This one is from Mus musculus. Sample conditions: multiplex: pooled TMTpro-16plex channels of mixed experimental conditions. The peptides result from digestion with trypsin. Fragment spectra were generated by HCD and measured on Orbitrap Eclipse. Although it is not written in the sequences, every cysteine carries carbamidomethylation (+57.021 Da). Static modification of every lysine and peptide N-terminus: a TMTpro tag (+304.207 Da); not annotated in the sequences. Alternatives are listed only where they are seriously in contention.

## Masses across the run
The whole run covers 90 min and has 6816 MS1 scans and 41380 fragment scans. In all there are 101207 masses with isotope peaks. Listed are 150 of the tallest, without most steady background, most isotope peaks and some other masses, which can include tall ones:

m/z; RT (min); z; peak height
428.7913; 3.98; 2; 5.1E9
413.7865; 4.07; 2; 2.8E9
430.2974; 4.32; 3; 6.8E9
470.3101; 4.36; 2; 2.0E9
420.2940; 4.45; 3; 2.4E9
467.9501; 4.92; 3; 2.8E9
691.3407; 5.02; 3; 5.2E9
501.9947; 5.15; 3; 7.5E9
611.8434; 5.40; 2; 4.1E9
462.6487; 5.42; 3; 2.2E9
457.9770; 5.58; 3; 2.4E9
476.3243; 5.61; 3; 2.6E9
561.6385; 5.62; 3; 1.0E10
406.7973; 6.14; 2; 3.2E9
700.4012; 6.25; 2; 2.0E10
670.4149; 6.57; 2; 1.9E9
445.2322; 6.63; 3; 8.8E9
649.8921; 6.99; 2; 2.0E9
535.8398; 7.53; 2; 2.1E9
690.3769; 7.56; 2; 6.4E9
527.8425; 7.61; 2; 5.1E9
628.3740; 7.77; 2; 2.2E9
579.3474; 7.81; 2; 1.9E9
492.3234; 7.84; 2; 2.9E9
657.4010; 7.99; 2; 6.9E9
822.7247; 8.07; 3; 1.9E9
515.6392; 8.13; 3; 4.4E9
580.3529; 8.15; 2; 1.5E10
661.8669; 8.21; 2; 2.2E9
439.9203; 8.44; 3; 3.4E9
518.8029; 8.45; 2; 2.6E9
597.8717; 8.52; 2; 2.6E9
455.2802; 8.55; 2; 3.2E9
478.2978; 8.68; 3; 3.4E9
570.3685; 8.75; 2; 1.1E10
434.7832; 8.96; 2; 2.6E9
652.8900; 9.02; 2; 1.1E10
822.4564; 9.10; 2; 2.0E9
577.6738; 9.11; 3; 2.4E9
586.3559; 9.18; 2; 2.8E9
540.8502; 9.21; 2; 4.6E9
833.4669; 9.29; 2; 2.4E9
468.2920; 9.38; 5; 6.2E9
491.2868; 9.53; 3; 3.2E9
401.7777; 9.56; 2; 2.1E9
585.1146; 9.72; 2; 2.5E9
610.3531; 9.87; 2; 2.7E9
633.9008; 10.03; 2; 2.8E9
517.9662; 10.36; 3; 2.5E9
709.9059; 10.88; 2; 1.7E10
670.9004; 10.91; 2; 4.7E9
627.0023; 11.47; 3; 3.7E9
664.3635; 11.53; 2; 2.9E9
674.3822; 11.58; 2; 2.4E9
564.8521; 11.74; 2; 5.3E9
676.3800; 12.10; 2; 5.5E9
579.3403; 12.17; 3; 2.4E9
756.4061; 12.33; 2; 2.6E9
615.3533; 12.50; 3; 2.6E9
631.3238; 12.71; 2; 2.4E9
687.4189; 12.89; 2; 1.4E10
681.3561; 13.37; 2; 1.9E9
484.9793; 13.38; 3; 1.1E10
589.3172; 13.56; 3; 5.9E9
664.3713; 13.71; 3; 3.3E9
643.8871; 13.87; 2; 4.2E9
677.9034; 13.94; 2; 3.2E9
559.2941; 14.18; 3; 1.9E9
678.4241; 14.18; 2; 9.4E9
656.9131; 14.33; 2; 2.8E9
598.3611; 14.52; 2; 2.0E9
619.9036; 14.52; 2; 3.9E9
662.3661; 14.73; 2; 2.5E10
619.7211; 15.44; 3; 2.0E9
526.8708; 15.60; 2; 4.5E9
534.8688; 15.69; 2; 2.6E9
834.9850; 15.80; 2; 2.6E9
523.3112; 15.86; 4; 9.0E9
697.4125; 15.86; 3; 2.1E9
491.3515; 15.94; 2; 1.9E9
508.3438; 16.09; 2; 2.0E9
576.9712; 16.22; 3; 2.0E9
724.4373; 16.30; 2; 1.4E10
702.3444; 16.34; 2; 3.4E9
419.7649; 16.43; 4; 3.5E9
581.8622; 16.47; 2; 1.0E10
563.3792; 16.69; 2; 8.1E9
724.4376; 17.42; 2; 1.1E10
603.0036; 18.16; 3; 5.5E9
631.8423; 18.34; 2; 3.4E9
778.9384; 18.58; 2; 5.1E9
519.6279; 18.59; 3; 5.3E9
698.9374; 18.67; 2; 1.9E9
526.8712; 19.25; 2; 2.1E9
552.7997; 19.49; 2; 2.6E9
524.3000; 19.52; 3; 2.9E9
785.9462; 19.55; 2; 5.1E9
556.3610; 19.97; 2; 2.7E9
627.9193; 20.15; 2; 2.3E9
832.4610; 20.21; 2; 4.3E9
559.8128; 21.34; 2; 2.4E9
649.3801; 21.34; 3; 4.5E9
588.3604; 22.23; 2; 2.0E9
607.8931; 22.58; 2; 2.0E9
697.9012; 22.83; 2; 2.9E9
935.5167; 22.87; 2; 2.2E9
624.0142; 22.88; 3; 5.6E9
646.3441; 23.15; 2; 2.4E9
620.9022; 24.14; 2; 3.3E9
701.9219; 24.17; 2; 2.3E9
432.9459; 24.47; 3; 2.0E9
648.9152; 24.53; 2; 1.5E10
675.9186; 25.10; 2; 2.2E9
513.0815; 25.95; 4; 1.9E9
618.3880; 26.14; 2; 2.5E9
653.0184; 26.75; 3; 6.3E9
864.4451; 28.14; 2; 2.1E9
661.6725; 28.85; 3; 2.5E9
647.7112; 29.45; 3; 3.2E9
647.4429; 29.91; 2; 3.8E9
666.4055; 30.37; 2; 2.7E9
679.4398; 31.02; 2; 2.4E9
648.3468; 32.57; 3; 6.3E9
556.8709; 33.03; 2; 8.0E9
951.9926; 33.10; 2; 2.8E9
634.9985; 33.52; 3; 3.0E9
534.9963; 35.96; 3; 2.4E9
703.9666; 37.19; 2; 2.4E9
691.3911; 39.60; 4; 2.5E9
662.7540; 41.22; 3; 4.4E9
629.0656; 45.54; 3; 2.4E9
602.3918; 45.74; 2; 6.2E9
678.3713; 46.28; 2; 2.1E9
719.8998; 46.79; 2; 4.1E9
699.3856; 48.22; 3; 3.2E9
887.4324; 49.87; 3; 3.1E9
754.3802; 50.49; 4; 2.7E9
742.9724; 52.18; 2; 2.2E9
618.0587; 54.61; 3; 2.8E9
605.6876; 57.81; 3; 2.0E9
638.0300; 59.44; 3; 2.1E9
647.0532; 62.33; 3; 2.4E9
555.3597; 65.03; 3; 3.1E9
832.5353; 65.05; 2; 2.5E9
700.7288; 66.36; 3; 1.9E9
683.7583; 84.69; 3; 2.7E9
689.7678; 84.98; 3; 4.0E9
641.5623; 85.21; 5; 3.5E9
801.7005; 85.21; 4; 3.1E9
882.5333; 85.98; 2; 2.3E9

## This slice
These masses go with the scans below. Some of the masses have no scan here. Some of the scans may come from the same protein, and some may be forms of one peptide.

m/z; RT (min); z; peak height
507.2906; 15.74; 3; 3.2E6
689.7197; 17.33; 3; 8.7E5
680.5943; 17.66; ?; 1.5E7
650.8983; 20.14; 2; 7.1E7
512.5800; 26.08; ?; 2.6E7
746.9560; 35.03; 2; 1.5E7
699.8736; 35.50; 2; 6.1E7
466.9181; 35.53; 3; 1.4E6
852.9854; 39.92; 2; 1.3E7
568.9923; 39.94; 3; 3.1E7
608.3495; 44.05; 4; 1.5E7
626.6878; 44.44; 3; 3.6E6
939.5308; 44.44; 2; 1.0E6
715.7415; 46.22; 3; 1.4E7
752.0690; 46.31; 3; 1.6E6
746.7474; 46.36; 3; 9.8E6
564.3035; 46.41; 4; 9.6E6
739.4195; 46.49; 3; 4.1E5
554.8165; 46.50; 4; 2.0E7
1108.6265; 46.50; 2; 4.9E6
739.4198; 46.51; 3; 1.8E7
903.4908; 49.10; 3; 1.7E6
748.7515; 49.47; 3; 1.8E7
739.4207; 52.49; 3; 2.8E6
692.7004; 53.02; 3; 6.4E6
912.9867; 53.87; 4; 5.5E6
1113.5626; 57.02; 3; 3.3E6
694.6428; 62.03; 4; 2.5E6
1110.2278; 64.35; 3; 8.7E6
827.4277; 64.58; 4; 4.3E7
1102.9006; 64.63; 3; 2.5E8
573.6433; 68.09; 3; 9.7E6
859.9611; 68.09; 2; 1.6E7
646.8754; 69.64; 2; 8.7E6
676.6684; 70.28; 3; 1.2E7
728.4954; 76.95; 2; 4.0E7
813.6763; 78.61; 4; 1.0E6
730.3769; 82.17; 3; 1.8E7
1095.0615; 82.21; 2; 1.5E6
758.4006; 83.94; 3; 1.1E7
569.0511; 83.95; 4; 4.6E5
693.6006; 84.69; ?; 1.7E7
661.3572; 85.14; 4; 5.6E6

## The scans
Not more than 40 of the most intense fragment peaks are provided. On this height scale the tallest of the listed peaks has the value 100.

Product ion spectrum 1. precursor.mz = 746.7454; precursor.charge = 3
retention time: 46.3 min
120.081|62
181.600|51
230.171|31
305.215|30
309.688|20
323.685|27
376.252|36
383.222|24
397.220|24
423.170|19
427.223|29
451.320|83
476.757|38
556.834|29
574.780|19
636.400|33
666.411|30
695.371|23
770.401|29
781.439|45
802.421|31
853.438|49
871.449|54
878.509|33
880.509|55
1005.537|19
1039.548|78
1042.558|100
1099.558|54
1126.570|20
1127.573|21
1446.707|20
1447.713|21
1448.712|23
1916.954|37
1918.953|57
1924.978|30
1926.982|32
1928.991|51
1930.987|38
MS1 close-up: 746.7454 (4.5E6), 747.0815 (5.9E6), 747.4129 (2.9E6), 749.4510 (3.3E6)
Candidate: AYSGSQIDILIDQGK + a sodium ion in place of a proton (+21.982 Da) (site open) (prob. 30%)
From: S-formylglutathione hydrolase (Esd, Q9R0P3), if the peptide is right
Fragment assignments: [(305.215, "whole tag"), (376.252, "b1+"), (451.320, "y1+"), (556.834, "y7++"), (636.400, "y3+"), (770.401, "b5+"), (1126.570, "b8+"), (1127.573, "b8+ 13C")]

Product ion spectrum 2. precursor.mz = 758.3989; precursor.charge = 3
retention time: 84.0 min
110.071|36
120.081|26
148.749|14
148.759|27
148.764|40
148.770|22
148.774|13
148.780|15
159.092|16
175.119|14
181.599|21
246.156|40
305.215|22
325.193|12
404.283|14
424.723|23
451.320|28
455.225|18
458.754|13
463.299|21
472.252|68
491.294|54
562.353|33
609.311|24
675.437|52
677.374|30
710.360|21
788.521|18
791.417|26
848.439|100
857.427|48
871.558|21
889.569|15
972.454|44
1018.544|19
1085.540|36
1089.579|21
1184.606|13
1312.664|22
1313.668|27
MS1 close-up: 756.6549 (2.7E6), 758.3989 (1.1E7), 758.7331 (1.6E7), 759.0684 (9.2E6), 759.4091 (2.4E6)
Candidate: WWNGIGAVLDFTHPEAR (prob. 99%)
From: Myogenesis-regulating glycosidase (Myorg, Q69ZQ1)
Fragment assignments: [(110.071, "imm H"), (120.081, "imm F"), (159.092, "imm W"), (175.119, "y1+"), (246.156, "y2+"), (305.215, "whole tag"), (455.225, "y4-NH3+"), (463.299, "a1+"), (472.252, "y4+"), (491.294, "b1+"), (609.311, "y5+"), (677.374, "b2+"), (710.360, "y6+"), (791.417, "b3+"), (848.439, "b4+"), (857.427, "y7+"), (972.454, "y8+"), (1018.544, "b6+"), (1085.540, "y9+"), (1089.579, "b7+"), (1184.606, "y10+"), (1312.664, "y12+"), (1313.668, "y12+ 13C")]

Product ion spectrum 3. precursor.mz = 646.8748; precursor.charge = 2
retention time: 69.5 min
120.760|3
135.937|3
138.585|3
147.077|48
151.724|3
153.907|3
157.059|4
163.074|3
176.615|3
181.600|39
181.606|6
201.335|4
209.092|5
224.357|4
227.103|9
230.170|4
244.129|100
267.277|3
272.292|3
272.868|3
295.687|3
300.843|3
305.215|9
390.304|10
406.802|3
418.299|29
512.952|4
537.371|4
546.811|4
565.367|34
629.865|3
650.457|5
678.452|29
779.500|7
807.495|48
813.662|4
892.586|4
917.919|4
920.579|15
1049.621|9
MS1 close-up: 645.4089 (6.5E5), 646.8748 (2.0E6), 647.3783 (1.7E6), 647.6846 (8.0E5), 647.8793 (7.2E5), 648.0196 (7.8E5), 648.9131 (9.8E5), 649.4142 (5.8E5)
Candidate: LFLELEPQ (prob. 99%)
From: COP9 signalosome complex subunit 1 (Gps1, Q99LD4)
Fragment assignments: [(147.077, "y1+"), (227.103, "y2-NH3+"), (244.129, "y2+"), (305.215, "whole tag"), (390.304, "a1+"), (418.299, "b1+"), (537.371, "a2+"), (565.367, "b2+"), (650.457, "a3+"), (678.452, "b3+"), (779.500, "a4+"), (807.495, "b4+"), (892.586, "a5+"), (920.579, "b5+"), (1049.621, "b6+")]

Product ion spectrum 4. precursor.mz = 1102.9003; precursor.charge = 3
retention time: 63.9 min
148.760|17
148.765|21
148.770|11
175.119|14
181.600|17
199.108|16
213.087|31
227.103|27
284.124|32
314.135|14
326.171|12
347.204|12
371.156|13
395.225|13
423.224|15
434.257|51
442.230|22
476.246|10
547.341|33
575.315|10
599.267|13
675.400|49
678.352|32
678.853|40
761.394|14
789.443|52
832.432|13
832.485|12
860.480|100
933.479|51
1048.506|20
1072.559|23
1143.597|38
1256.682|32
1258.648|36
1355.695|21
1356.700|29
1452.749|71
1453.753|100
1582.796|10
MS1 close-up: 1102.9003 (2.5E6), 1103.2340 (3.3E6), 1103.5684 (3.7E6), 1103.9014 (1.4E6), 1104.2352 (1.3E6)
Candidate: ELQNAPDAIPESGVEPPPLDTAWVEATR (prob. 99%)
From: COP9 signalosome complex subunit 1 (Gps1, Q99LD4)
Fragment assignments: [(175.119, "y1+"), (199.108, "PE-CO internal"), (213.087, "PD internal"), (227.103, "PE internal"), (284.124, "APD internal"), (314.135, "PES internal"), (326.171, "VEP internal"), (347.204, "y3+"), (371.156, "PESG internal"), (423.224, "VEPP internal"), (434.257, "b1+"), (476.246, "y4+"), (547.341, "b2+"), (575.315, "y5+"), (599.267, "PESGVE internal"), (675.400, "b3+"), (678.352, "y12++"), (678.853, "y12++ 13C"), (761.394, "y6+"), (789.443, "b4+"), (832.432, "y7+"), (832.485, "a5+"), (860.480, "b5+"), (933.479, "y8+"), (1048.506, "y9+"), (1072.559, "b7+"), (1143.597, "b8+"), (1256.682, "b9+"), (1258.648, "y11+"), (1355.695, "y12+"), (1356.700, "y12+ 13C"), (1452.749, "y13+"), (1453.753, "y13+ 13C")]

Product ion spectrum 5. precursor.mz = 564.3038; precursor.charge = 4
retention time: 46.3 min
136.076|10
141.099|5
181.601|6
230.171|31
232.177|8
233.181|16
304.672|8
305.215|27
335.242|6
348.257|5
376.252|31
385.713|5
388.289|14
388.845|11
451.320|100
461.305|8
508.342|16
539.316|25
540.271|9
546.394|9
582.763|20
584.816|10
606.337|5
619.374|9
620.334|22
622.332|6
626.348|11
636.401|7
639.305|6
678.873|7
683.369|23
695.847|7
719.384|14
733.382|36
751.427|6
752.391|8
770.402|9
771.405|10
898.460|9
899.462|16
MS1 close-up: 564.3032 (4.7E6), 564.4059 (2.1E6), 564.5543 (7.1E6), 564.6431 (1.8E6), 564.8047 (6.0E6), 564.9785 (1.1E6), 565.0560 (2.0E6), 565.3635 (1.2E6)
Candidate: AYSGSQIDILIDQGK, carrying a calcium ion in place of two protons (+37.947 Da) at an undetermined site (prob. 90%)
From: S-formylglutathione hydrolase (Esd, Q9R0P3)
Fragment assignments: [(136.076, "imm Y"), (305.215, "whole tag"), (348.257, "a1+"), (376.252, "b1+"), (451.320, "y1+"), (508.342, "y2+"), (539.316, "b2+"), (619.374, "y3-NH3+"), (622.332, "y8++"), (626.348, "b3+"), (636.401, "y3+"), (678.873, "y9++"), (683.369, "b4+"), (751.427, "y4+"), (752.391, "b5-H2O+"), (770.402, "b5+"), (898.460, "b6+")]

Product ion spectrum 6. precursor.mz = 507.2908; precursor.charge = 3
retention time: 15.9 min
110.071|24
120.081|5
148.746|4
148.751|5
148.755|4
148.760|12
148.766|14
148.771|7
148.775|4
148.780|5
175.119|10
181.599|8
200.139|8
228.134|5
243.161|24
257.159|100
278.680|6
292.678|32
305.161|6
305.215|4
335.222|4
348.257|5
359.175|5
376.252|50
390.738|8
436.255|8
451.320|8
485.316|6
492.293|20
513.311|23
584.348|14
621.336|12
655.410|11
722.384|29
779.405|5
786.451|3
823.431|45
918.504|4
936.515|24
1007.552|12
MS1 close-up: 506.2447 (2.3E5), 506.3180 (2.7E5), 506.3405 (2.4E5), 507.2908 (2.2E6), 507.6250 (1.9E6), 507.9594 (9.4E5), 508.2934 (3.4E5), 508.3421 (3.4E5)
Candidate: AHALTTEGIFR (prob. 99%)
From: Rho GTPase-activating protein 1 (Arhgap1, Q5FWK3)
Fragment assignments: [(110.071, "imm H"), (120.081, "imm F"), (175.119, "y1+"), (257.159, "b2++"), (292.678, "b3++"), (305.161, "y2-NH3+"), (305.215, "whole tag"), (348.257, "a1+"), (376.252, "b1+"), (390.738, "b5-H2O++"), (485.316, "a2+"), (492.293, "y4+"), (513.311, "b2+"), (584.348, "b3+"), (621.336, "y5+"), (722.384, "y6+"), (823.431, "y7+"), (918.504, "y8-H2O+"), (936.515, "y8+"), (1007.552, "y9+")]

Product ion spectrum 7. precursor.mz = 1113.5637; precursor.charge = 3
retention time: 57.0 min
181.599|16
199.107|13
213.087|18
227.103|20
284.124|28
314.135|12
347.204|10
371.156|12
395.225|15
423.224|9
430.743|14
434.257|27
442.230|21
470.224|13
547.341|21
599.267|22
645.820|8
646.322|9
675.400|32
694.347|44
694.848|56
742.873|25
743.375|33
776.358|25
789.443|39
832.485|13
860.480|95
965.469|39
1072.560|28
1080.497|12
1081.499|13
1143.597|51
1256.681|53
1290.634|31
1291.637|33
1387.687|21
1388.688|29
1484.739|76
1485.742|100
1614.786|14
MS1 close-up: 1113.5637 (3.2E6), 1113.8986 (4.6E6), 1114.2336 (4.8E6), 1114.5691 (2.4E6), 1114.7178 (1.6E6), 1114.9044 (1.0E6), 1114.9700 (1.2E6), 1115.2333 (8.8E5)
Compared with scan 4, the neutral mass is about 31.99 Da heavier. Shared peaks include scan 4's b2+, b3+, b4+, b5+, b7+, b8+, b9+ and y3+. Moved by the same mass, divided by the ion's charge: scan 4's y8+ to 965.469, y9+ to 1080.497, y11+ to 1290.634, y12+ to 1387.687, y12++ to 694.347.
Candidate: ELQNAPDAIPESGVEPPPLDTAW(+31.99)VEATR (prob. 85%)
From: COP9 signalosome complex subunit 1 (Gps1, Q99LD4)
Fragment assignments: [(199.107, "PE-CO internal"), (213.087, "PD internal"), (227.103, "PE internal"), (284.124, "APD internal"), (314.135, "PES internal"), (347.204, "y3+"), (371.156, "PESG internal"), (423.224, "VEPP internal"), (434.257, "b1+"), (470.224, "PESGV internal"), (547.341, "b2+"), (599.267, "PESGVE internal"), (645.820, "y11++"), (646.322, "y11++ 13C"), (675.400, "b3+"), (694.347, "y12++"), (694.848, "y12++ 13C"), (742.873, "y13++"), (743.375, "y13++ 13C"), (776.358, "y6-NH3+"), (789.443, "b4+"), (832.485, "a5+"), (860.480, "b5+"), (965.469, "y8+"), (1072.560, "b7+"), (1080.497, "y9+"), (1081.499, "y9+ 13C"), (1143.597, "b8+"), (1256.681, "b9+"), (1290.634, "y11+"), (1291.637, "y11+ 13C"), (1387.687, "y12+"), (1388.688, "y12+ 13C"), (1484.739, "y13+"), (1485.742, "y13+ 13C")]

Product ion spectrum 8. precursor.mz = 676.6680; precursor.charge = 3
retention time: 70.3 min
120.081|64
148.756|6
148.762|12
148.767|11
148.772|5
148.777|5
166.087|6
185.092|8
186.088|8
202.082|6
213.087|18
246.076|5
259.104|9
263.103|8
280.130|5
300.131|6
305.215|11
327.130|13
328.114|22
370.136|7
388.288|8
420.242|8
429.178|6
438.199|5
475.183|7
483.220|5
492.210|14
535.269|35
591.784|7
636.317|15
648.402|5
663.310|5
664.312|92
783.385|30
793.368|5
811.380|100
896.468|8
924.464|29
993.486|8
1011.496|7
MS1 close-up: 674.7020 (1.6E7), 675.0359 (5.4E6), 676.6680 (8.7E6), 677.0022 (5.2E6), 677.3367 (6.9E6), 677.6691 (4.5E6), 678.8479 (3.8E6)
Candidate: DDEFLSNGQLLPDNF (prob. 99%)
From: S-formylglutathione hydrolase (Esd, Q9R0P3)
Fragment assignments: [(120.081, "imm F"), (166.087, "y1+"), (185.092, "PD-CO internal"), (186.088, "GQ internal"), (202.082, "SN internal"), (213.087, "PD internal"), (259.104, "SNG internal"), (263.103, "y2-NH3+"), (280.130, "y2+"), (300.131, "NGQ internal"), (305.215, "whole tag"), (327.130, "PDN internal"), (420.242, "b1+"), (475.183, "y4-NH3+"), (492.210, "y4+"), (535.269, "b2+"), (636.317, "a3+"), (664.312, "b3+"), (783.385, "a4+"), (793.368, "b4-H2O+"), (811.380, "b4+"), (896.468, "a5+"), (924.464, "b5+"), (993.486, "b6-H2O+"), (1011.496, "b6+")]

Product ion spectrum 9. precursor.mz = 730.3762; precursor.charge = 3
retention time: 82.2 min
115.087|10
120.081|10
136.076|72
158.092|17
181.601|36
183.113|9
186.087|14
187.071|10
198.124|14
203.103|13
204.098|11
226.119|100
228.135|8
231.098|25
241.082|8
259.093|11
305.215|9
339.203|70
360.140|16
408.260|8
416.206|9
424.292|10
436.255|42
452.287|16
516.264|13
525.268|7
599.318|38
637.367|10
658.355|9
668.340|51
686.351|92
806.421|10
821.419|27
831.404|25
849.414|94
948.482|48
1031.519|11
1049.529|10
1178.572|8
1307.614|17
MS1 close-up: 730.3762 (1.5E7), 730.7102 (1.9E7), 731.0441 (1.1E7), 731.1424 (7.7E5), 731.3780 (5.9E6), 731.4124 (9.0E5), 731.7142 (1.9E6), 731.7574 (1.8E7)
Candidate: MYSYVTEELPQLINAN (prob. 99%)
From: S-formylglutathione hydrolase (Esd, Q9R0P3)
Fragment assignments: [(136.076, "imm Y"), (186.087, "y2-H2O+"), (187.071, "y2-NH3+"), (198.124, "PQ-CO internal"), (203.103, "TE-CO internal"), (204.098, "y2+"), (226.119, "PQ internal"), (228.135, "IN internal"), (231.098, "TE internal"), (241.082, "EE-H2O internal"), (259.093, "EE internal"), (305.215, "whole tag"), (339.203, "LPQ internal"), (360.140, "TEE internal"), (408.260, "a1+"), (436.255, "b1+"), (452.287, "LPQL internal"), (599.318, "b2+"), (637.367, "PQLINA internal"), (658.355, "a3+"), (668.340, "b3-H2O+"), (686.351, "b3+"), (821.419, "a4+"), (831.404, "b4-H2O+"), (849.414, "b4+"), (948.482, "b5+"), (1031.519, "b6-H2O+"), (1049.529, "b6+"), (1178.572, "b7+"), (1307.614, "b8+")]

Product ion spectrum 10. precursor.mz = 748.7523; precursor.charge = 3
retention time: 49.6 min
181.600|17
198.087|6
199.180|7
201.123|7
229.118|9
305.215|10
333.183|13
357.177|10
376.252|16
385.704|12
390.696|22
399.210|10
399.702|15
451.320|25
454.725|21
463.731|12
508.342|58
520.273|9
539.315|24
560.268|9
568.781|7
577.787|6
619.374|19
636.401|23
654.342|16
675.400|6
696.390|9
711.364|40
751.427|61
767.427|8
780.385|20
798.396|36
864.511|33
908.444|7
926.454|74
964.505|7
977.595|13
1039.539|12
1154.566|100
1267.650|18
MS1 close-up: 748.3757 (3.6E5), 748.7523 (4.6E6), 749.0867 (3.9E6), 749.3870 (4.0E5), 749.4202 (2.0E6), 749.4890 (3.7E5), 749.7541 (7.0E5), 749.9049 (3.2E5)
Relative to scan 5, this peptide measures about 9.95 Da lighter. The peaks in common include that scan's b1+, b2+, y1+, y2+, y3+ and y4+.
Candidate: AYS(+27.99)GSQIDILIDQGK (prob. 90%)
From: S-formylglutathione hydrolase (Esd, Q9R0P3)
Fragment assignments: [(201.123, "ID-CO internal"), (229.118, "ID internal"), (305.215, "whole tag"), (357.177, "QID internal"), (376.252, "b1+"), (451.320, "y1+"), (508.342, "y2+"), (539.315, "b2+"), (619.374, "y3-NH3+"), (636.401, "y3+"), (654.342, "b3+"), (711.364, "b4+"), (751.427, "y4+"), (780.385, "b5-H2O+"), (798.396, "b5+"), (864.511, "y5+"), (908.444, "b6-H2O+"), (926.454, "b6+"), (977.595, "y6+"), (1039.539, "b7+"), (1154.566, "b8+"), (1267.650, "b9+")]

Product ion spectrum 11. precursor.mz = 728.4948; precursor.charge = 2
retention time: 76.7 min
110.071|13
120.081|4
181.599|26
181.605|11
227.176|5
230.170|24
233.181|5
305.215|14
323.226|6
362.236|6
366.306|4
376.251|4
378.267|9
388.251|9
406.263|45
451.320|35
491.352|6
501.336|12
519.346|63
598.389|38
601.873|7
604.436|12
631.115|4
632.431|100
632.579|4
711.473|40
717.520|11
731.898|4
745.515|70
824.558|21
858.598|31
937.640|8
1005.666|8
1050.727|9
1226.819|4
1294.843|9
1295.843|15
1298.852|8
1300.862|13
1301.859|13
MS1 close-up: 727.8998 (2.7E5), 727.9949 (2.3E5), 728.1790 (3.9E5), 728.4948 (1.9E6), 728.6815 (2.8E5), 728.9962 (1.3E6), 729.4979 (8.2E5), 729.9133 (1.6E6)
Candidate: TLLILFK (prob. 90%); or TLLIIFK (prob. 5%)
The sequence fits with Ile and with Leu.
From: Rho GTPase-activating protein 1 (Arhgap1, Q5FWK3) (or a close relative)
Fragment assignments, taking the likeliest candidate: [(120.081, "imm F"), (227.176, "LL internal"), (305.215, "whole tag"), (378.267, "a1+"), (406.263, "b1+"), (451.320, "y1+"), (491.352, "a2+"), (501.336, "b2-H2O+"), (519.346, "b2+"), (598.389, "y2+"), (604.436, "a3+"), (632.431, "b3+"), (711.473, "y3+"), (717.520, "a4+"), (745.515, "b4+"), (824.558, "y4+"), (858.598, "b5+"), (937.640, "y5+"), (1005.666, "b6+"), (1050.727, "y6+")]

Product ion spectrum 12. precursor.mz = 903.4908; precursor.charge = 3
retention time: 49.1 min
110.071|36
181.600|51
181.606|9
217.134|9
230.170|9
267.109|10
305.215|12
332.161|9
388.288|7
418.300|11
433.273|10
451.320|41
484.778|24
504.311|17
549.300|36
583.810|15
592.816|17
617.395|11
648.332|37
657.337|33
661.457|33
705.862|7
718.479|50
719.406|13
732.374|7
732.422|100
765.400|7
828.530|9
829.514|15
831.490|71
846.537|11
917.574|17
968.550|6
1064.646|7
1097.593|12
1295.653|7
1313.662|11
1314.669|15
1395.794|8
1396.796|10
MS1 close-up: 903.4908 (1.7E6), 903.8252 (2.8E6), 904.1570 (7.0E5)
Candidate: GAALDVHESEPFSFAQGPLK (prob. 99%)
From: C-terminal-binding protein 2 (Ctbp2, P56546)
Fragment assignments: [(110.071, "imm H"), (267.109, "HE internal"), (305.215, "whole tag"), (332.161, "PFS internal"), (433.273, "b2+"), (451.320, "y1+"), (484.778, "b7++"), (504.311, "b3+"), (549.300, "b8++"), (583.810, "b9-H2O++"), (592.816, "b9++"), (617.395, "b4+"), (648.332, "b10-H2O++"), (657.337, "b10++"), (661.457, "y3+"), (705.862, "b11++"), (718.479, "y4+"), (732.422, "b5+"), (829.514, "y5-NH3+"), (831.490, "b6+"), (846.537, "y5+"), (917.574, "y6+"), (968.550, "b7+"), (1064.646, "y7+"), (1097.593, "b8+"), (1295.653, "b10-H2O+"), (1313.662, "b10+"), (1314.669, "b10+ 13C"), (1395.794, "y10+"), (1396.796, "y10+ 13C")]

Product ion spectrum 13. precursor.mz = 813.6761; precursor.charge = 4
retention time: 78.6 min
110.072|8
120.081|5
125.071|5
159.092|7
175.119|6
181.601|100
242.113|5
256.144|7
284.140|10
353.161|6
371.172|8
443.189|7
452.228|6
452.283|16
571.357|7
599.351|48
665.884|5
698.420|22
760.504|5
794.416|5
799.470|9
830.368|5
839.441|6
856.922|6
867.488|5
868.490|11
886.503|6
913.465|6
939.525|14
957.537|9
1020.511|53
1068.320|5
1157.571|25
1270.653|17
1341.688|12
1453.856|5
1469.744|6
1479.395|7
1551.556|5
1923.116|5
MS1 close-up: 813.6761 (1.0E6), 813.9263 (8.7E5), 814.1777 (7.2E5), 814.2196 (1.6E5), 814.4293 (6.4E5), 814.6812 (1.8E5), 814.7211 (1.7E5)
Candidate: FFVTSAPWSVIDQQAIHPELNGATYR (prob. 99%)
From: C-terminal-binding protein 2 (Ctbp2, P56546)
Fragment assignments: [(110.072, "imm H"), (120.081, "imm F"), (159.092, "imm W"), (175.119, "y1+"), (256.144, "PW-CO internal"), (284.140, "PW internal"), (353.161, "PWS-H2O internal"), (371.172, "PWS internal"), (443.189, "DQQA internal"), (452.283, "b1+"), (571.357, "a2+"), (599.351, "b2+"), (698.420, "b3+"), (794.416, "y7+"), (799.470, "b4+"), (856.922, "y15++"), (868.490, "b5-H2O+"), (886.503, "b5+"), (913.465, "y16++"), (939.525, "b6-H2O+"), (957.537, "b6+"), (1020.511, "y9+"), (1157.571, "y10+"), (1270.653, "y11+"), (1341.688, "y12+"), (1469.744, "y13+")]

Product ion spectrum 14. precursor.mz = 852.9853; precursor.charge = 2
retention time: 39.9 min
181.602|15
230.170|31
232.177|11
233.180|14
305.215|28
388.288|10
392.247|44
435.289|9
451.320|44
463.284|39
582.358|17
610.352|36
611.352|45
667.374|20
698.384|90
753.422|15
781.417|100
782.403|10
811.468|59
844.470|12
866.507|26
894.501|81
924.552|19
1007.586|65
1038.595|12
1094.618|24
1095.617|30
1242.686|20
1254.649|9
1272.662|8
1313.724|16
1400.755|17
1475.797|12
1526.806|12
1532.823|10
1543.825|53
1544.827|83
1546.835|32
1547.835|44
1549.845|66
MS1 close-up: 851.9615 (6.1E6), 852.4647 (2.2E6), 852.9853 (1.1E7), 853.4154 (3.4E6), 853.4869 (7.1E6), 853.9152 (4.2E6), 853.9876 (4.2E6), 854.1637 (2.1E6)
Candidate: SAFGNILSCK (prob. 99%)
From: Polyadenylate-binding protein 1 (Pabpc1, P29341)
Fragment assignments: [(305.215, "whole tag"), (392.247, "b1+"), (435.289, "a2+"), (451.320, "y1+"), (463.284, "b2+"), (582.358, "a3+"), (610.352, "b3+"), (611.352, "y2+"), (667.374, "b4+"), (698.384, "y3+"), (753.422, "a5+"), (781.417, "b5+"), (811.468, "y4+"), (844.470, "precursor-NH3++"), (866.507, "a6+"), (894.501, "b6+"), (924.552, "y5+"), (1007.586, "b7+"), (1038.595, "y6+"), (1094.618, "b8+"), (1095.617, "y7+"), (1242.686, "y8+"), (1254.649, "b9+"), (1313.724, "y9+")]

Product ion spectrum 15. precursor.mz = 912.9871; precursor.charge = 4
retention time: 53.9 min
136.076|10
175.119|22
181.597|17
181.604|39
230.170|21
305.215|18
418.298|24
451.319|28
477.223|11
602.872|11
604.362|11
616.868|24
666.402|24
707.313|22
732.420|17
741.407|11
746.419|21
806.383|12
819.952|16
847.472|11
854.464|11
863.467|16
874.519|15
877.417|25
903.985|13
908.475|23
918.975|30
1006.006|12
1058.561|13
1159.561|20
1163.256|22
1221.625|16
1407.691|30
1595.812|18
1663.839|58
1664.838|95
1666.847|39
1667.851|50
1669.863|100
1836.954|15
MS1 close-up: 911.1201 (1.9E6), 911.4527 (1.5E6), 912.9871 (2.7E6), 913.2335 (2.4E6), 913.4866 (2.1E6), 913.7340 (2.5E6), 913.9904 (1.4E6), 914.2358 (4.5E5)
Candidate: SKGFGFVCFSSPEEATKAVTEMNGR (prob. 90%)
From: Polyadenylate-binding protein 1 (Pabpc1, P29341) (or a close relative)
Fragment assignments: [(175.119, "y1+"), (305.215, "whole tag"), (477.223, "y4+"), (616.868, "b6++"), (666.402, "b7++"), (707.313, "y6+"), (741.407, "y11++"), (746.419, "b8++"), (806.383, "y7+"), (819.952, "b9++"), (854.464, "b10-H2O++"), (863.467, "b10++"), (877.417, "y8+"), (908.475, "precursor-H2O++++"), (918.975, "y14++"), (1006.006, "y16++"), (1159.561, "y18++"), (1836.954, "y14+")]

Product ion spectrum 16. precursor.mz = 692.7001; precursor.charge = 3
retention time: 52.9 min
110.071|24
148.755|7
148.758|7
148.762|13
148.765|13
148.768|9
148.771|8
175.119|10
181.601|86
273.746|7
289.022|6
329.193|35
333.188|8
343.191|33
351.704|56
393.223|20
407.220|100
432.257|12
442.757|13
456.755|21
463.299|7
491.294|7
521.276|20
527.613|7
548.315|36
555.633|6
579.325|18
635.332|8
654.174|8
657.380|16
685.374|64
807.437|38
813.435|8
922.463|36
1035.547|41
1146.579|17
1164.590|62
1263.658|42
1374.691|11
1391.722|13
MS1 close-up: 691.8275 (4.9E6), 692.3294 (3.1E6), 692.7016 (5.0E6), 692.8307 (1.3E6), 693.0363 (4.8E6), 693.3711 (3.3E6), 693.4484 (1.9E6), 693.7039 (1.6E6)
Candidate: WGHQVELDDLFVTGR (prob. 99%)
From: U7 snRNA-associated Sm-like protein LSm10 (Lsm10, Q8QZX5)
Fragment assignments: [(110.071, "imm H"), (175.119, "y1+"), (333.188, "y3+"), (343.191, "b3++"), (407.220, "b4++"), (432.257, "y4+"), (456.755, "b5++"), (463.299, "a1+"), (491.294, "b1+"), (521.276, "b6++"), (548.315, "b2+"), (579.325, "y5+"), (635.332, "b8++"), (657.380, "a3+"), (685.374, "b3+"), (807.437, "y7+"), (813.435, "b4+"), (922.463, "y8+"), (1035.547, "y9+"), (1146.579, "y10-H2O+"), (1164.590, "y10+"), (1263.658, "y11+"), (1374.691, "y12-NH3+"), (1391.722, "y12+")]

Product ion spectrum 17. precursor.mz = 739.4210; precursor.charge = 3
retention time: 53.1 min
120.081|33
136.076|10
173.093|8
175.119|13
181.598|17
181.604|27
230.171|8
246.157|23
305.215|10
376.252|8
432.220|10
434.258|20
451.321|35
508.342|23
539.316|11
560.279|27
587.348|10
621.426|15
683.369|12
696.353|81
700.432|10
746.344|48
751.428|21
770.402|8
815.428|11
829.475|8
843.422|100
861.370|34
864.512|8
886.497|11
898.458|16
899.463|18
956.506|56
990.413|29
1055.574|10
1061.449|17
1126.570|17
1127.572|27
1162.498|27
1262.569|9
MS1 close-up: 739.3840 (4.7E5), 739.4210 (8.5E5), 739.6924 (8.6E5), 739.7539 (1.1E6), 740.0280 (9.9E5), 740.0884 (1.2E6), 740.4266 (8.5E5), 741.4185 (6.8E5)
Against scan 10, the neutral mass is about 27.99 Da lighter. Recurring here: that scan's b1+, b2+, y1+, y2+, y4+ and y5+. Moved by the same mass: that scan's b4+ to 683.369, b5+ to 770.402, b6+ to 898.458, b8+ to 1126.570.
Candidate: AYSGSQIDILIDQGK (prob. 99%)
From: S-formylglutathione hydrolase (Esd, Q9R0P3)
Fragment assignments: [(136.076, "imm Y"), (305.215, "whole tag"), (376.252, "b1+"), (451.321, "y1+"), (508.342, "y2+"), (539.316, "b2+"), (683.369, "b4+"), (751.428, "y4+"), (770.402, "b5+"), (864.512, "y5+"), (898.458, "b6+"), (899.463, "b6+ 13C"), (1126.570, "b8+")]
Another precursor seems to contribute: EFDFLVTAEDGEGAGEAR/3 at m/z 739.69, with y1+ 175.119, y2+ 246.157, y4+ 432.220, y6+ 560.279, b3+ 696.353, y8+ 746.344, b4+ 843.422, y9+ 861.370, b5+ 956.506, y10+ 990.413, b6+ 1055.574, y11+ 1061.449, y12+ 1162.498

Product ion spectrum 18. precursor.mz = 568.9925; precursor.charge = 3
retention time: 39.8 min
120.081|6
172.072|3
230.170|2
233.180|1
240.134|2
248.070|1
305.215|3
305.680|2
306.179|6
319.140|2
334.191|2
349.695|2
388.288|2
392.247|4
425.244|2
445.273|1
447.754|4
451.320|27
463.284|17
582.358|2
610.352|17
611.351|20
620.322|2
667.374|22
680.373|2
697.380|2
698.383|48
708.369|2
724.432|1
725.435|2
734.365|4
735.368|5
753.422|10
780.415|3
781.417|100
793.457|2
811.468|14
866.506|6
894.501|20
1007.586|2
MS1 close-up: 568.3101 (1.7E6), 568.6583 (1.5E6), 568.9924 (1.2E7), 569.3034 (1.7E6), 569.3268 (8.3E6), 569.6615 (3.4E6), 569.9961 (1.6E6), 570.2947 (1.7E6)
Same neutral mass as scan 14, in a different charge state and at about the same time. Recurring here: that scan's b4+, b5+, b6+, b7+, y1+, y2+, y3+ and y4+.
Candidate: SAFGNILSCK (prob. 99%)
From: Polyadenylate-binding protein 1 (Pabpc1, P29341)
Fragment assignments: [(120.081, "imm F"), (172.072, "GN internal"), (248.070, "SC internal"), (305.215, "whole tag"), (306.179, "y2++"), (319.140, "FGN internal"), (349.695, "y3++"), (392.247, "b1+"), (445.273, "b2-H2O+"), (451.320, "y1+"), (463.284, "b2+"), (582.358, "a3+"), (610.352, "b3+"), (611.351, "y2+"), (667.374, "b4+"), (680.373, "y3-H2O+"), (698.383, "y3+"), (753.422, "a5+"), (781.417, "b5+"), (793.457, "y4-H2O+"), (811.468, "y4+"), (866.506, "a6+"), (894.501, "b6+"), (1007.586, "b7+")]

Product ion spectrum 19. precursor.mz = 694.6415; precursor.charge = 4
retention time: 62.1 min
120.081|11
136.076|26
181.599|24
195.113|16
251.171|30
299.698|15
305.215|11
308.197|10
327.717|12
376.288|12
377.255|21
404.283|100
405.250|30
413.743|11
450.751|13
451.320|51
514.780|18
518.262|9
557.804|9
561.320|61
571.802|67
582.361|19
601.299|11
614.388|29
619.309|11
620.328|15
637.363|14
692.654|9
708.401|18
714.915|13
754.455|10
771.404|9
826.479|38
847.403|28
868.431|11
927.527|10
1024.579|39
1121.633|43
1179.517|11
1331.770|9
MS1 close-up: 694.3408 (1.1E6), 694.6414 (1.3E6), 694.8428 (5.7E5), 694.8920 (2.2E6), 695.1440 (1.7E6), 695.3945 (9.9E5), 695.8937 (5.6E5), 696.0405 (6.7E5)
Candidate: VPPPPETPMPPPLPPTPDQVIVR (prob. 90%)
From: Splicing factor 3A subunit 1 (Sf3a1, Q8K4Z5)
Fragment assignments: [(195.113, "PP internal"), (305.215, "whole tag"), (308.197, "PPL internal"), (376.288, "a1+"), (404.283, "b1+"), (405.250, "PPPL internal"), (413.743, "y7++"), (518.262, "PPPPE internal"), (561.320, "y10++"), (619.309, "PPPPET internal"), (714.915, "y13++"), (826.479, "y7+"), (927.527, "y8+"), (1024.579, "y9+"), (1121.633, "y10+"), (1331.770, "y12+")]

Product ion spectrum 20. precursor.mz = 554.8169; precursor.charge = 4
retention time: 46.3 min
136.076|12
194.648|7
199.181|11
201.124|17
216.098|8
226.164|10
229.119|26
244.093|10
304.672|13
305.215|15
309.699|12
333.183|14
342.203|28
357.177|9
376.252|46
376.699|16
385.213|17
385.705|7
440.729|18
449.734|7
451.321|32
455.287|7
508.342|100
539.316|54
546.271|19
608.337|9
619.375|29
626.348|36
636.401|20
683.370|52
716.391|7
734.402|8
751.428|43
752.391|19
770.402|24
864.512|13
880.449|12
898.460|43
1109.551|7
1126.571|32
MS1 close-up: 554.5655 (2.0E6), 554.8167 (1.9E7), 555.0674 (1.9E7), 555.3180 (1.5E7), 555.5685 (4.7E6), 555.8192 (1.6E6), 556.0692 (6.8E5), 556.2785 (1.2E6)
Same neutral mass as scan 17, at another charge, but 7 min earlier. Recurring here: that scan's b4+, b5+, b6+, b8+, y1+, y2+, y4+ and y5+.
Candidate: AYSGSQIDILIDQGK (prob. 99%)
From: S-formylglutathione hydrolase (Esd, Q9R0P3)
Fragment assignments: [(136.076, "imm Y"), (201.124, "ID-CO internal"), (216.098, "SQ internal"), (226.164, "y1++"), (229.119, "ID internal"), (244.093, "DQ internal"), (305.215, "whole tag"), (342.203, "IDI internal"), (357.177, "QID internal"), (376.252, "b1+"), (451.321, "y1+"), (455.287, "IDIL internal"), (508.342, "y2+"), (539.316, "b2+"), (608.337, "b3-H2O+"), (619.375, "y3-NH3+"), (626.348, "b3+"), (636.401, "y3+"), (683.370, "b4+"), (734.402, "y4-NH3+"), (751.428, "y4+"), (752.391, "b5-H2O+"), (770.402, "b5+"), (864.512, "y5+"), (880.449, "b6-H2O+"), (898.460, "b6+"), (1109.551, "b8-NH3+"), (1126.571, "b8+")]

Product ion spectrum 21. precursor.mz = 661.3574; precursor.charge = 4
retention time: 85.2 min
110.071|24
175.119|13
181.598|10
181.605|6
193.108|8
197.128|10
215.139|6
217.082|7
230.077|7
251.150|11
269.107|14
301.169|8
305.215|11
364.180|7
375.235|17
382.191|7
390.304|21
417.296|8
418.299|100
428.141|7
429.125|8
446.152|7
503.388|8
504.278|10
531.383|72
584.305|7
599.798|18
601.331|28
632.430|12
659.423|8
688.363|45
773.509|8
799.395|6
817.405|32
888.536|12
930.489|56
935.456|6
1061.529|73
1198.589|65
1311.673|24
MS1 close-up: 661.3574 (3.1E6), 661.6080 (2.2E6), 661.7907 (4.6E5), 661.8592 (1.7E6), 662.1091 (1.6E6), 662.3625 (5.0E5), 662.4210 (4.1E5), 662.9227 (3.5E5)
Candidate: LLEIDNSELLHMLESPESLR (prob. 99%)
From: Polyadenylate-binding protein 1 (Pabpc1, P29341)
Fragment assignments: [(110.071, "imm H"), (175.119, "y1+"), (217.082, "SE internal"), (230.077, "DN internal"), (251.150, "LH internal"), (269.107, "HM internal"), (301.169, "y5++"), (305.215, "whole tag"), (375.235, "y3+"), (382.191, "LHM internal"), (390.304, "a1+"), (418.299, "b1+"), (446.152, "DNSE internal"), (503.388, "a2+"), (504.278, "y4+"), (531.383, "b2+"), (584.305, "y5-NH3+"), (599.798, "y10++"), (601.331, "y5+"), (632.430, "a3+"), (688.363, "y6+"), (773.509, "b4+"), (799.395, "y7-H2O+"), (817.405, "y7+"), (888.536, "b5+"), (930.489, "y8+"), (935.456, "y16++"), (1061.529, "y9+"), (1198.589, "y10+"), (1311.673, "y11+")]

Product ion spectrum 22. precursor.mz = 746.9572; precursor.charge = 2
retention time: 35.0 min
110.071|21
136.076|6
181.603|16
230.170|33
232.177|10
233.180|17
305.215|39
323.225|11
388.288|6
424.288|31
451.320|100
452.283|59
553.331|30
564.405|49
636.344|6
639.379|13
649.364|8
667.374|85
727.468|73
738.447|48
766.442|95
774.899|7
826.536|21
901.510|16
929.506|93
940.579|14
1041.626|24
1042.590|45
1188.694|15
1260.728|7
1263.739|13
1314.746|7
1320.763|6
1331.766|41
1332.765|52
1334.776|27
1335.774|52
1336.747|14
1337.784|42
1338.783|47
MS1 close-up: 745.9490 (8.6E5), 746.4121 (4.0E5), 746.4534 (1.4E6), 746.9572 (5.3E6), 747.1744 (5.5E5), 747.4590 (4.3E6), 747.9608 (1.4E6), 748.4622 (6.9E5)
Candidate: FTNVYIK (prob. 99%)
From: Polyadenylate-binding protein 1 (Pabpc1, P29341)
Fragment assignments: [(136.076, "imm Y"), (305.215, "whole tag"), (424.288, "a1+"), (451.320, "y1+"), (452.283, "b1+"), (553.331, "b2+"), (564.405, "y2+"), (639.379, "a3+"), (649.364, "b3-H2O+"), (667.374, "b3+"), (727.468, "y3+"), (738.447, "precursor-NH3++"), (766.442, "b4+"), (826.536, "y4+"), (901.510, "a5+"), (929.506, "b5+"), (940.579, "y5+"), (1041.626, "y6+"), (1042.590, "b6+")]

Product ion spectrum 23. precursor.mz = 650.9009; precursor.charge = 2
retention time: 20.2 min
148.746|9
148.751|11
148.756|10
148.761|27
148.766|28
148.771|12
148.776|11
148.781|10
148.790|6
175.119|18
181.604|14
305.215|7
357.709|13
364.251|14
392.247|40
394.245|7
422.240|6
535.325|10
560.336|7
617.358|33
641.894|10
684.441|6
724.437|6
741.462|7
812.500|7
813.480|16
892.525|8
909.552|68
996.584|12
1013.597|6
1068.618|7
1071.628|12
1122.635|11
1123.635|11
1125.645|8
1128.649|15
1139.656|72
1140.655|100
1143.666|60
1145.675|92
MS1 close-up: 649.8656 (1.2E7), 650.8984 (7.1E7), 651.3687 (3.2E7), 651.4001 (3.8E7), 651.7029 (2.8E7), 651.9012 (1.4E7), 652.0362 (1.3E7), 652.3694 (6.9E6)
Candidate: SPAGPVLSIR (prob. 99%)
From: a variant or close relative of Polyadenylate-binding protein 1 (Pabpc1, P29341)
Fragment assignments: [(175.119, "y1+"), (305.215, "whole tag"), (364.251, "a1+"), (392.247, "b1+"), (422.240, "PAGPV internal"), (535.325, "PAGPVL internal"), (560.336, "b3+"), (617.358, "b4+"), (641.894, "precursor-H2O++"), (684.441, "y6+"), (724.437, "y7-NH3+"), (741.462, "y7+"), (812.500, "y8+"), (813.480, "b6+"), (892.525, "y9-NH3+"), (909.552, "y9+"), (1013.597, "b8+")]

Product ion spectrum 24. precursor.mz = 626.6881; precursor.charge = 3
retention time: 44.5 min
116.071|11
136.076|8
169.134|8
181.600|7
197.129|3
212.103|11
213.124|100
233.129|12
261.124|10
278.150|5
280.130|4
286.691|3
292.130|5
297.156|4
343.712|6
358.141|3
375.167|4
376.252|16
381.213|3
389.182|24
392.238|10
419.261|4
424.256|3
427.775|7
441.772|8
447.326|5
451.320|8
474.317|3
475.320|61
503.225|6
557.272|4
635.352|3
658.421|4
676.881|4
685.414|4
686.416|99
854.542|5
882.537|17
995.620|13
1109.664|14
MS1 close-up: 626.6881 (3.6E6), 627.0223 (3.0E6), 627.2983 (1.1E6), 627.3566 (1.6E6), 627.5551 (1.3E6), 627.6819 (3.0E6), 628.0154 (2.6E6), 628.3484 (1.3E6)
Candidate: AVPNPVINPYQPAPP (prob. 99%)
From: Polyadenylate-binding protein 1 (Pabpc1, P29341)
Fragment assignments: [(116.071, "y1+"), (136.076, "imm Y"), (169.134, "VP-CO internal"), (197.129, "VP internal"), (212.103, "PN internal"), (213.124, "y2+"), (233.129, "PY-CO internal"), (261.124, "PY internal"), (292.130, "YQ internal"), (297.156, "QPA internal"), (375.167, "NPY internal"), (376.252, "b1+"), (381.213, "y4+"), (389.182, "PYQ internal"), (424.256, "NPVI internal"), (447.326, "a2+"), (475.320, "b2+"), (503.225, "NPYQ internal"), (557.272, "PYQPA internal"), (635.352, "PNPVIN internal"), (658.421, "a4+"), (686.416, "b4+"), (854.542, "a6+"), (882.537, "b6+"), (995.620, "b7+"), (1109.664, "b8+")]

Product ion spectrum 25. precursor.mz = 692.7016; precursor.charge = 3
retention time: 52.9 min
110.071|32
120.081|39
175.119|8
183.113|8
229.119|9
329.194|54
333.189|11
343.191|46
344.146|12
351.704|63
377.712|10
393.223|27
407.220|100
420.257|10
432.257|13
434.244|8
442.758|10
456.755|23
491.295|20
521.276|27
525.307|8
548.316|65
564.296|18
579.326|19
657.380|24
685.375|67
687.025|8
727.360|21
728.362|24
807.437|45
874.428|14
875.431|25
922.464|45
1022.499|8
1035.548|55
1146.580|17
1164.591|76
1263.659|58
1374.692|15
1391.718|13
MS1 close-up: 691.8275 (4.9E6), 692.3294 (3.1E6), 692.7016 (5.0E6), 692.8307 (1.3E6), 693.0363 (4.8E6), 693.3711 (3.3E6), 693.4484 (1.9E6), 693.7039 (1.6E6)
The same precursor as scan 16 and at about the same time. Recurring here: scan 16's y4+, y5+, y7+, y8+, y9+, y10+, y11+ and y12+.
Candidate: WGHQVELDDLFVTGR (prob. 99%)
From: U7 snRNA-associated Sm-like protein LSm10 (Lsm10, Q8QZX5)
Fragment assignments: [(110.071, "imm H"), (120.081, "imm F"), (175.119, "y1+"), (229.119, "VE internal"), (333.189, "y3+"), (343.191, "b3++"), (344.146, "LDD internal"), (407.220, "b4++"), (432.257, "y4+"), (456.755, "b5++"), (491.295, "b1+"), (521.276, "b6++"), (548.316, "b2+"), (579.326, "y5+"), (657.380, "a3+"), (685.375, "b3+"), (687.025, "precursor-NH3+++"), (807.437, "y7+"), (922.464, "y8+"), (1035.548, "y9+"), (1146.580, "y10-H2O+"), (1164.591, "y10+"), (1263.659, "y11+"), (1374.692, "y12-NH3+"), (1391.718, "y12+")]

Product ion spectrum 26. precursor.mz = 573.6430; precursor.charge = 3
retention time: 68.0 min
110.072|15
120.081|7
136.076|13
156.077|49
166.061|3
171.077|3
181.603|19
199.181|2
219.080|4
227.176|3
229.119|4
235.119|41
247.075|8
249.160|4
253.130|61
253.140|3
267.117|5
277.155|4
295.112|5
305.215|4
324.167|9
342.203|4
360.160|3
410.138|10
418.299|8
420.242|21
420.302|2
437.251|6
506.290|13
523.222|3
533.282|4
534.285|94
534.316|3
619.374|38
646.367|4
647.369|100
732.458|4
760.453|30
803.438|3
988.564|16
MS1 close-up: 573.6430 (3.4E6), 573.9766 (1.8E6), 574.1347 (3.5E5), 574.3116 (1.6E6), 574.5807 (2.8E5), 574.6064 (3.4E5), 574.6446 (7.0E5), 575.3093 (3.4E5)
Candidate: DNLLLDMYLAPH (prob. 99%)
From: COP9 signalosome complex subunit 1 (Gps1, Q99LD4)
Fragment assignments: [(110.072, "imm H"), (136.076, "imm Y"), (156.077, "y1+"), (199.181, "LL-CO internal"), (219.080, "DM-CO internal"), (227.176, "LL internal"), (229.119, "LD internal"), (235.119, "y2-H2O+"), (247.075, "DM internal"), (249.160, "YL-CO internal"), (253.130, "y2+"), (267.117, "MY-CO internal"), (277.155, "YL internal"), (295.112, "MY internal"), (305.215, "whole tag"), (324.167, "y3+"), (342.203, "LLD internal"), (360.160, "LDM internal"), (410.138, "DMY internal"), (420.242, "b1+"), (437.251, "y4+"), (506.290, "a2+"), (523.222, "LDMY internal"), (534.285, "b2+"), (619.374, "a3+"), (647.369, "b3+"), (732.458, "a4+"), (760.453, "b4+"), (988.564, "b6+")]

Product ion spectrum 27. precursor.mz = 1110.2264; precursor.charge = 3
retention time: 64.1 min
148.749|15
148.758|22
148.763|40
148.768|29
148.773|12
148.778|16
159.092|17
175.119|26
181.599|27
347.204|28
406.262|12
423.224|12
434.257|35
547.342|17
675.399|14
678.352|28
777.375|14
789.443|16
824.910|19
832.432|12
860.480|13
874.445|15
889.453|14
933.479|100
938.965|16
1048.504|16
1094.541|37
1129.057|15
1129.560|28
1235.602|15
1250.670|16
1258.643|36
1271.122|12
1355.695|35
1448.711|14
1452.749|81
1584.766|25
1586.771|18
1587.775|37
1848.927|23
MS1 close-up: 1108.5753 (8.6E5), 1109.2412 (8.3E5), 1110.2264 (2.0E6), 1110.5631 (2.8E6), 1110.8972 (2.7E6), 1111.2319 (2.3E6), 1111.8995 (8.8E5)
Compared with scan 4, the neutral mass is about 21.98 Da heavier. Shared peaks include scan 4's y3+, y7+, y8+, y9+, y11+, y12+, y12++ and y13+.
Candidate: ELQNAPDAIPESGVEPPPLDTAWVEATR plus a sodium ion in place of a proton (+21.982 Da), site not determined (prob. 90%)
From: COP9 signalosome complex subunit 1 (Gps1, Q99LD4)
Fragment assignments: [(159.092, "imm W"), (175.119, "y1+"), (347.204, "y3+"), (406.262, "a1+"), (423.224, "VEPP internal"), (434.257, "b1+"), (547.342, "b2+"), (675.399, "b3+"), (678.352, "y12++"), (789.443, "b4+"), (832.432, "y7+"), (860.480, "b5+"), (933.479, "y8+"), (1048.504, "y9+"), (1129.057, "y21++"), (1129.560, "y21++ 13C"), (1258.643, "y11+"), (1355.695, "y12+"), (1452.749, "y13+")]

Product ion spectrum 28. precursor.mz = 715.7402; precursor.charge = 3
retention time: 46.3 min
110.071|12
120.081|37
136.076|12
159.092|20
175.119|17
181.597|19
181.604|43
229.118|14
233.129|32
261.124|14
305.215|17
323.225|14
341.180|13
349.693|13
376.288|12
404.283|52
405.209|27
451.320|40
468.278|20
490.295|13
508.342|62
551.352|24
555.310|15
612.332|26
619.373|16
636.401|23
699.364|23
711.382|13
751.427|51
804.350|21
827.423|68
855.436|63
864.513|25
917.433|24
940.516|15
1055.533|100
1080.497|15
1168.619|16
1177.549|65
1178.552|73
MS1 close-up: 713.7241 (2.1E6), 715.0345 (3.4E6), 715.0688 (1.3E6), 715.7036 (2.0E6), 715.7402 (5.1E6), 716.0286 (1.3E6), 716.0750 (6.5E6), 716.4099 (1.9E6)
Compared with scan 20, this peptide measures about 71.04 Da lighter. Recurring here: that scan's y1+, y2+, y3+, y4+ and y5+. Shifted by that mass: that scan's b2+ to 468.278 (b1+ here), b3+ to 555.310 (b2+ here), b4+ to 612.332 (b3+ here), b5+ to 699.364 (b4+ here), b6+ to 827.423 (b5+ here).
Candidate: YSGSQIDILIDQGK (prob. 99%)
From: S-formylglutathione hydrolase (Esd, Q9R0P3)
Fragment assignments: [(136.076, "imm Y"), (229.118, "ID internal"), (305.215, "whole tag"), (451.320, "y1+"), (468.278, "b1+"), (508.342, "y2+"), (555.310, "b2+"), (612.332, "b3+"), (619.373, "y3-NH3+"), (636.401, "y3+"), (699.364, "b4+"), (751.427, "y4+"), (827.423, "b5+"), (864.513, "y5+"), (1055.533, "b7+"), (1168.619, "b8+")]

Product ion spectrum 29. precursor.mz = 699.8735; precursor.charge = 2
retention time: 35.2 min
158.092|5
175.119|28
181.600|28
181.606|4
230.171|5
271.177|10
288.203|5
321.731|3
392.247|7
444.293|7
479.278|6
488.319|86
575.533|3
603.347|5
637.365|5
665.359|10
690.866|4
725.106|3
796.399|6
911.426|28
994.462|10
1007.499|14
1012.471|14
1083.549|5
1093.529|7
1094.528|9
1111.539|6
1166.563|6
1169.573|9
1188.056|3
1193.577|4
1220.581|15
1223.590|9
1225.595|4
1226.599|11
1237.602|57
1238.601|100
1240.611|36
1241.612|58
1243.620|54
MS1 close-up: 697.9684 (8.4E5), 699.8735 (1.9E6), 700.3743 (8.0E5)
Candidate: SSWMDTVIR (prob. 99%)
From: Dihydrolipoyllysine-residue acetyltransferase component of pyruvate dehydrogenase complex, mitochondrial (Dlat, Q8BMF4)
Fragment assignments: [(158.092, "y1-NH3+"), (175.119, "y1+"), (271.177, "y2-NH3+"), (288.203, "y2+"), (392.247, "b1+"), (479.278, "b2+"), (488.319, "y4+"), (603.347, "y5+"), (637.365, "a3+"), (665.359, "b3+"), (690.866, "precursor-H2O++"), (796.399, "b4+"), (911.426, "b5+"), (994.462, "b6-H2O+"), (1007.499, "y8+"), (1012.471, "b6+"), (1083.549, "a7+"), (1093.529, "b7-H2O+"), (1094.528, "b7-H2O+ 13C"), (1111.539, "b7+")]

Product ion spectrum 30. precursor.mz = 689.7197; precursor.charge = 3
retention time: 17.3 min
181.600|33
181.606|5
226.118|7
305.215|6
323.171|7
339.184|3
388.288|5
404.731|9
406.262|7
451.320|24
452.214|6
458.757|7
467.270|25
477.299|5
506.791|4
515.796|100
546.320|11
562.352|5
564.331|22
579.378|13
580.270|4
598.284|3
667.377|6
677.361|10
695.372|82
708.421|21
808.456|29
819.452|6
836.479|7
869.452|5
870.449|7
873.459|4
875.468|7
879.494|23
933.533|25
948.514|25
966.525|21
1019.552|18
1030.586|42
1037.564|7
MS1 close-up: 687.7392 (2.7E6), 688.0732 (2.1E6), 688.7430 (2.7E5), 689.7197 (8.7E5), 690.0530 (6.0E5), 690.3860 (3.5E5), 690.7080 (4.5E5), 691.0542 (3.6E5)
Candidate: TASM(+15.99)LAAAPPQEQK (prob. 55%); or TASMLAAAP(+15.99)PQEQK (prob. 45%)
The peaks do not settle the modification site.
From: a variant or close relative of Polyadenylate-binding protein 1 (Pabpc1, P29341)
Fragment assignments, taking the likeliest candidate: [(226.118, "PQ internal"), (305.215, "whole tag"), (323.171, "PPQ internal"), (406.262, "b1+"), (451.320, "y1+"), (452.214, "PPQE internal"), (458.757, "y5-NH3++"), (467.270, "y5++"), (477.299, "b2+"), (506.791, "y6-H2O++"), (515.796, "y6++"), (546.320, "b3-H2O+"), (562.352, "y2-NH3+"), (564.331, "b3+"), (579.378, "y2+"), (580.270, "PPQEQ internal"), (708.421, "y3+"), (819.452, "y4-NH3+"), (836.479, "y4+"), (933.533, "y5+"), (948.514, "b7-H2O+"), (966.525, "b7+"), (1019.552, "b8-H2O+"), (1030.586, "y6+"), (1037.564, "b8+")]

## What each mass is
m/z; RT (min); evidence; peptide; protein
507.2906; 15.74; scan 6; AHALTTEGIFR; Arhgap1
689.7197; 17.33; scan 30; TASM(+15.99)LAAAPPQEQK (site uncertain); a variant or close relative of Pabpc1
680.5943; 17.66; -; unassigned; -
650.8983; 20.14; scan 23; SPAGPVLSIR; a variant or close relative of Pabpc1
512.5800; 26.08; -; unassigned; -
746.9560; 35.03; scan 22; FTNVYIK; Pabpc1
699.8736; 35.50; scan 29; SSWMDTVIR; Dlat
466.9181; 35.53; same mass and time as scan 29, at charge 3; SSWMDTVIR; Dlat
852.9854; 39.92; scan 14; SAFGNILSCK; Pabpc1
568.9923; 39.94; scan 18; SAFGNILSCK; Pabpc1
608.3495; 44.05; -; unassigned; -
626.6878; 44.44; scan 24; AVPNPVINPYQPAPP; Pabpc1
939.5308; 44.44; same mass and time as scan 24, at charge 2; AVPNPVINPYQPAPP; Pabpc1
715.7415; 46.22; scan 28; YSGSQIDILIDQGK; Esd
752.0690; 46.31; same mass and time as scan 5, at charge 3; AYSGSQIDILIDQGK plus a calcium ion in place of two protons (+37.947 Da), site not determined; Esd
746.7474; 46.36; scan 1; AYSGSQIDILIDQGK with a sodium ion in place of a proton (+21.982 Da); the site is not settled (only a guess); Esd, if the peptide is right
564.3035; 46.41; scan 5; AYSGSQIDILIDQGK, carrying a calcium ion in place of two protons (+37.947 Da) at an undetermined site; Esd
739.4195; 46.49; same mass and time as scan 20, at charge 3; AYSGSQIDILIDQGK; Esd
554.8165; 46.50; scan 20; AYSGSQIDILIDQGK; Esd
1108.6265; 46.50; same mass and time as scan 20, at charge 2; AYSGSQIDILIDQGK; Esd
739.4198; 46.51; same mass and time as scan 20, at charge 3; AYSGSQIDILIDQGK; Esd
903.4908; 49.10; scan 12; GAALDVHESEPFSFAQGPLK; Ctbp2
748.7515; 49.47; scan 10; AYS(+27.99)GSQIDILIDQGK; Esd
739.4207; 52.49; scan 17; AYSGSQIDILIDQGK; Esd
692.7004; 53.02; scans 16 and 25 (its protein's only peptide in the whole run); WGHQVELDDLFVTGR; Lsm10 (rests on one peptide)
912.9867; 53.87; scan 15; SKGFGFVCFSSPEEATKAVTEMNGR; Pabpc1 (or a close relative)
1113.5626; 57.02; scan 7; ELQNAPDAIPESGVEPPPLDTAW(+31.99)VEATR; Gps1
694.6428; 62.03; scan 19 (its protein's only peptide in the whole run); VPPPPETPMPPPLPPTPDQVIVR; Sf3a1 (rests on one peptide)
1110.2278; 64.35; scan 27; ELQNAPDAIPESGVEPPPLDTAWVEATR with a sodium ion in place of a proton (+21.982 Da); the site is not settled; Gps1
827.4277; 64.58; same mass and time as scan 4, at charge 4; ELQNAPDAIPESGVEPPPLDTAWVEATR; Gps1
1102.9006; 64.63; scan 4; ELQNAPDAIPESGVEPPPLDTAWVEATR; Gps1
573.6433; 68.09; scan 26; DNLLLDMYLAPH; Gps1
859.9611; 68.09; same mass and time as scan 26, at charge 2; DNLLLDMYLAPH; Gps1
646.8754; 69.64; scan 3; LFLELEPQ; Gps1
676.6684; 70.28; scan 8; DDEFLSNGQLLPDNF; Esd
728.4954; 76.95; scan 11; TLLILFK; Arhgap1 (or a close relative)
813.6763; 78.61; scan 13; FFVTSAPWSVIDQQAIHPELNGATYR; Ctbp2
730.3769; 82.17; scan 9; MYSYVTEELPQLINAN; Esd
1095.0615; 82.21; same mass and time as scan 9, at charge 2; MYSYVTEELPQLINAN; Esd
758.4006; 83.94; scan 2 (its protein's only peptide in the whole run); WWNGIGAVLDFTHPEAR; Myorg (rests on one peptide)
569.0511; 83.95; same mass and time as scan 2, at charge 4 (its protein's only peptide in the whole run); WWNGIGAVLDFTHPEAR; Myorg (rests on one peptide)
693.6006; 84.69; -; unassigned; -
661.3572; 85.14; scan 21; LLEIDNSELLHMLESPESLR; Pabpc1

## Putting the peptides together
- Scans 3, 4, 7, 26 and 27: 3 peptides of COP9 signalosome complex subunit 1 (Gps1, Q99LD4). These scans cover residues 88-115, 298-305 and 330-341 of its 471 residues.
- Scans 5, 8, 9, 10, 17, 20 and 28: 4 peptides of S-formylglutathione hydrolase (Esd, Q9R0P3). These scans cover residues 120-135 and 210-239 of its 282 residues. Scan 1 may belong here too.
- Scans 6 and 11: 2 peptides of Rho GTPase-activating protein 1 (Arhgap1, Q5FWK3). These scans cover residues 169-175 and 272-282 of its 439 residues. 1 of the peptides could also come from a close relative.
- Scans 12 and 13: 2 peptides of C-terminal-binding protein 2 (Ctbp2, P56546). These scans cover residues 292-311 and 361-386 of its 445 residues.
- Scans 14, 15, 18, 21, 22, 23, 24 and 30: 7 peptides of Polyadenylate-binding protein 1 (Pabpc1, P29341) or of its close relatives.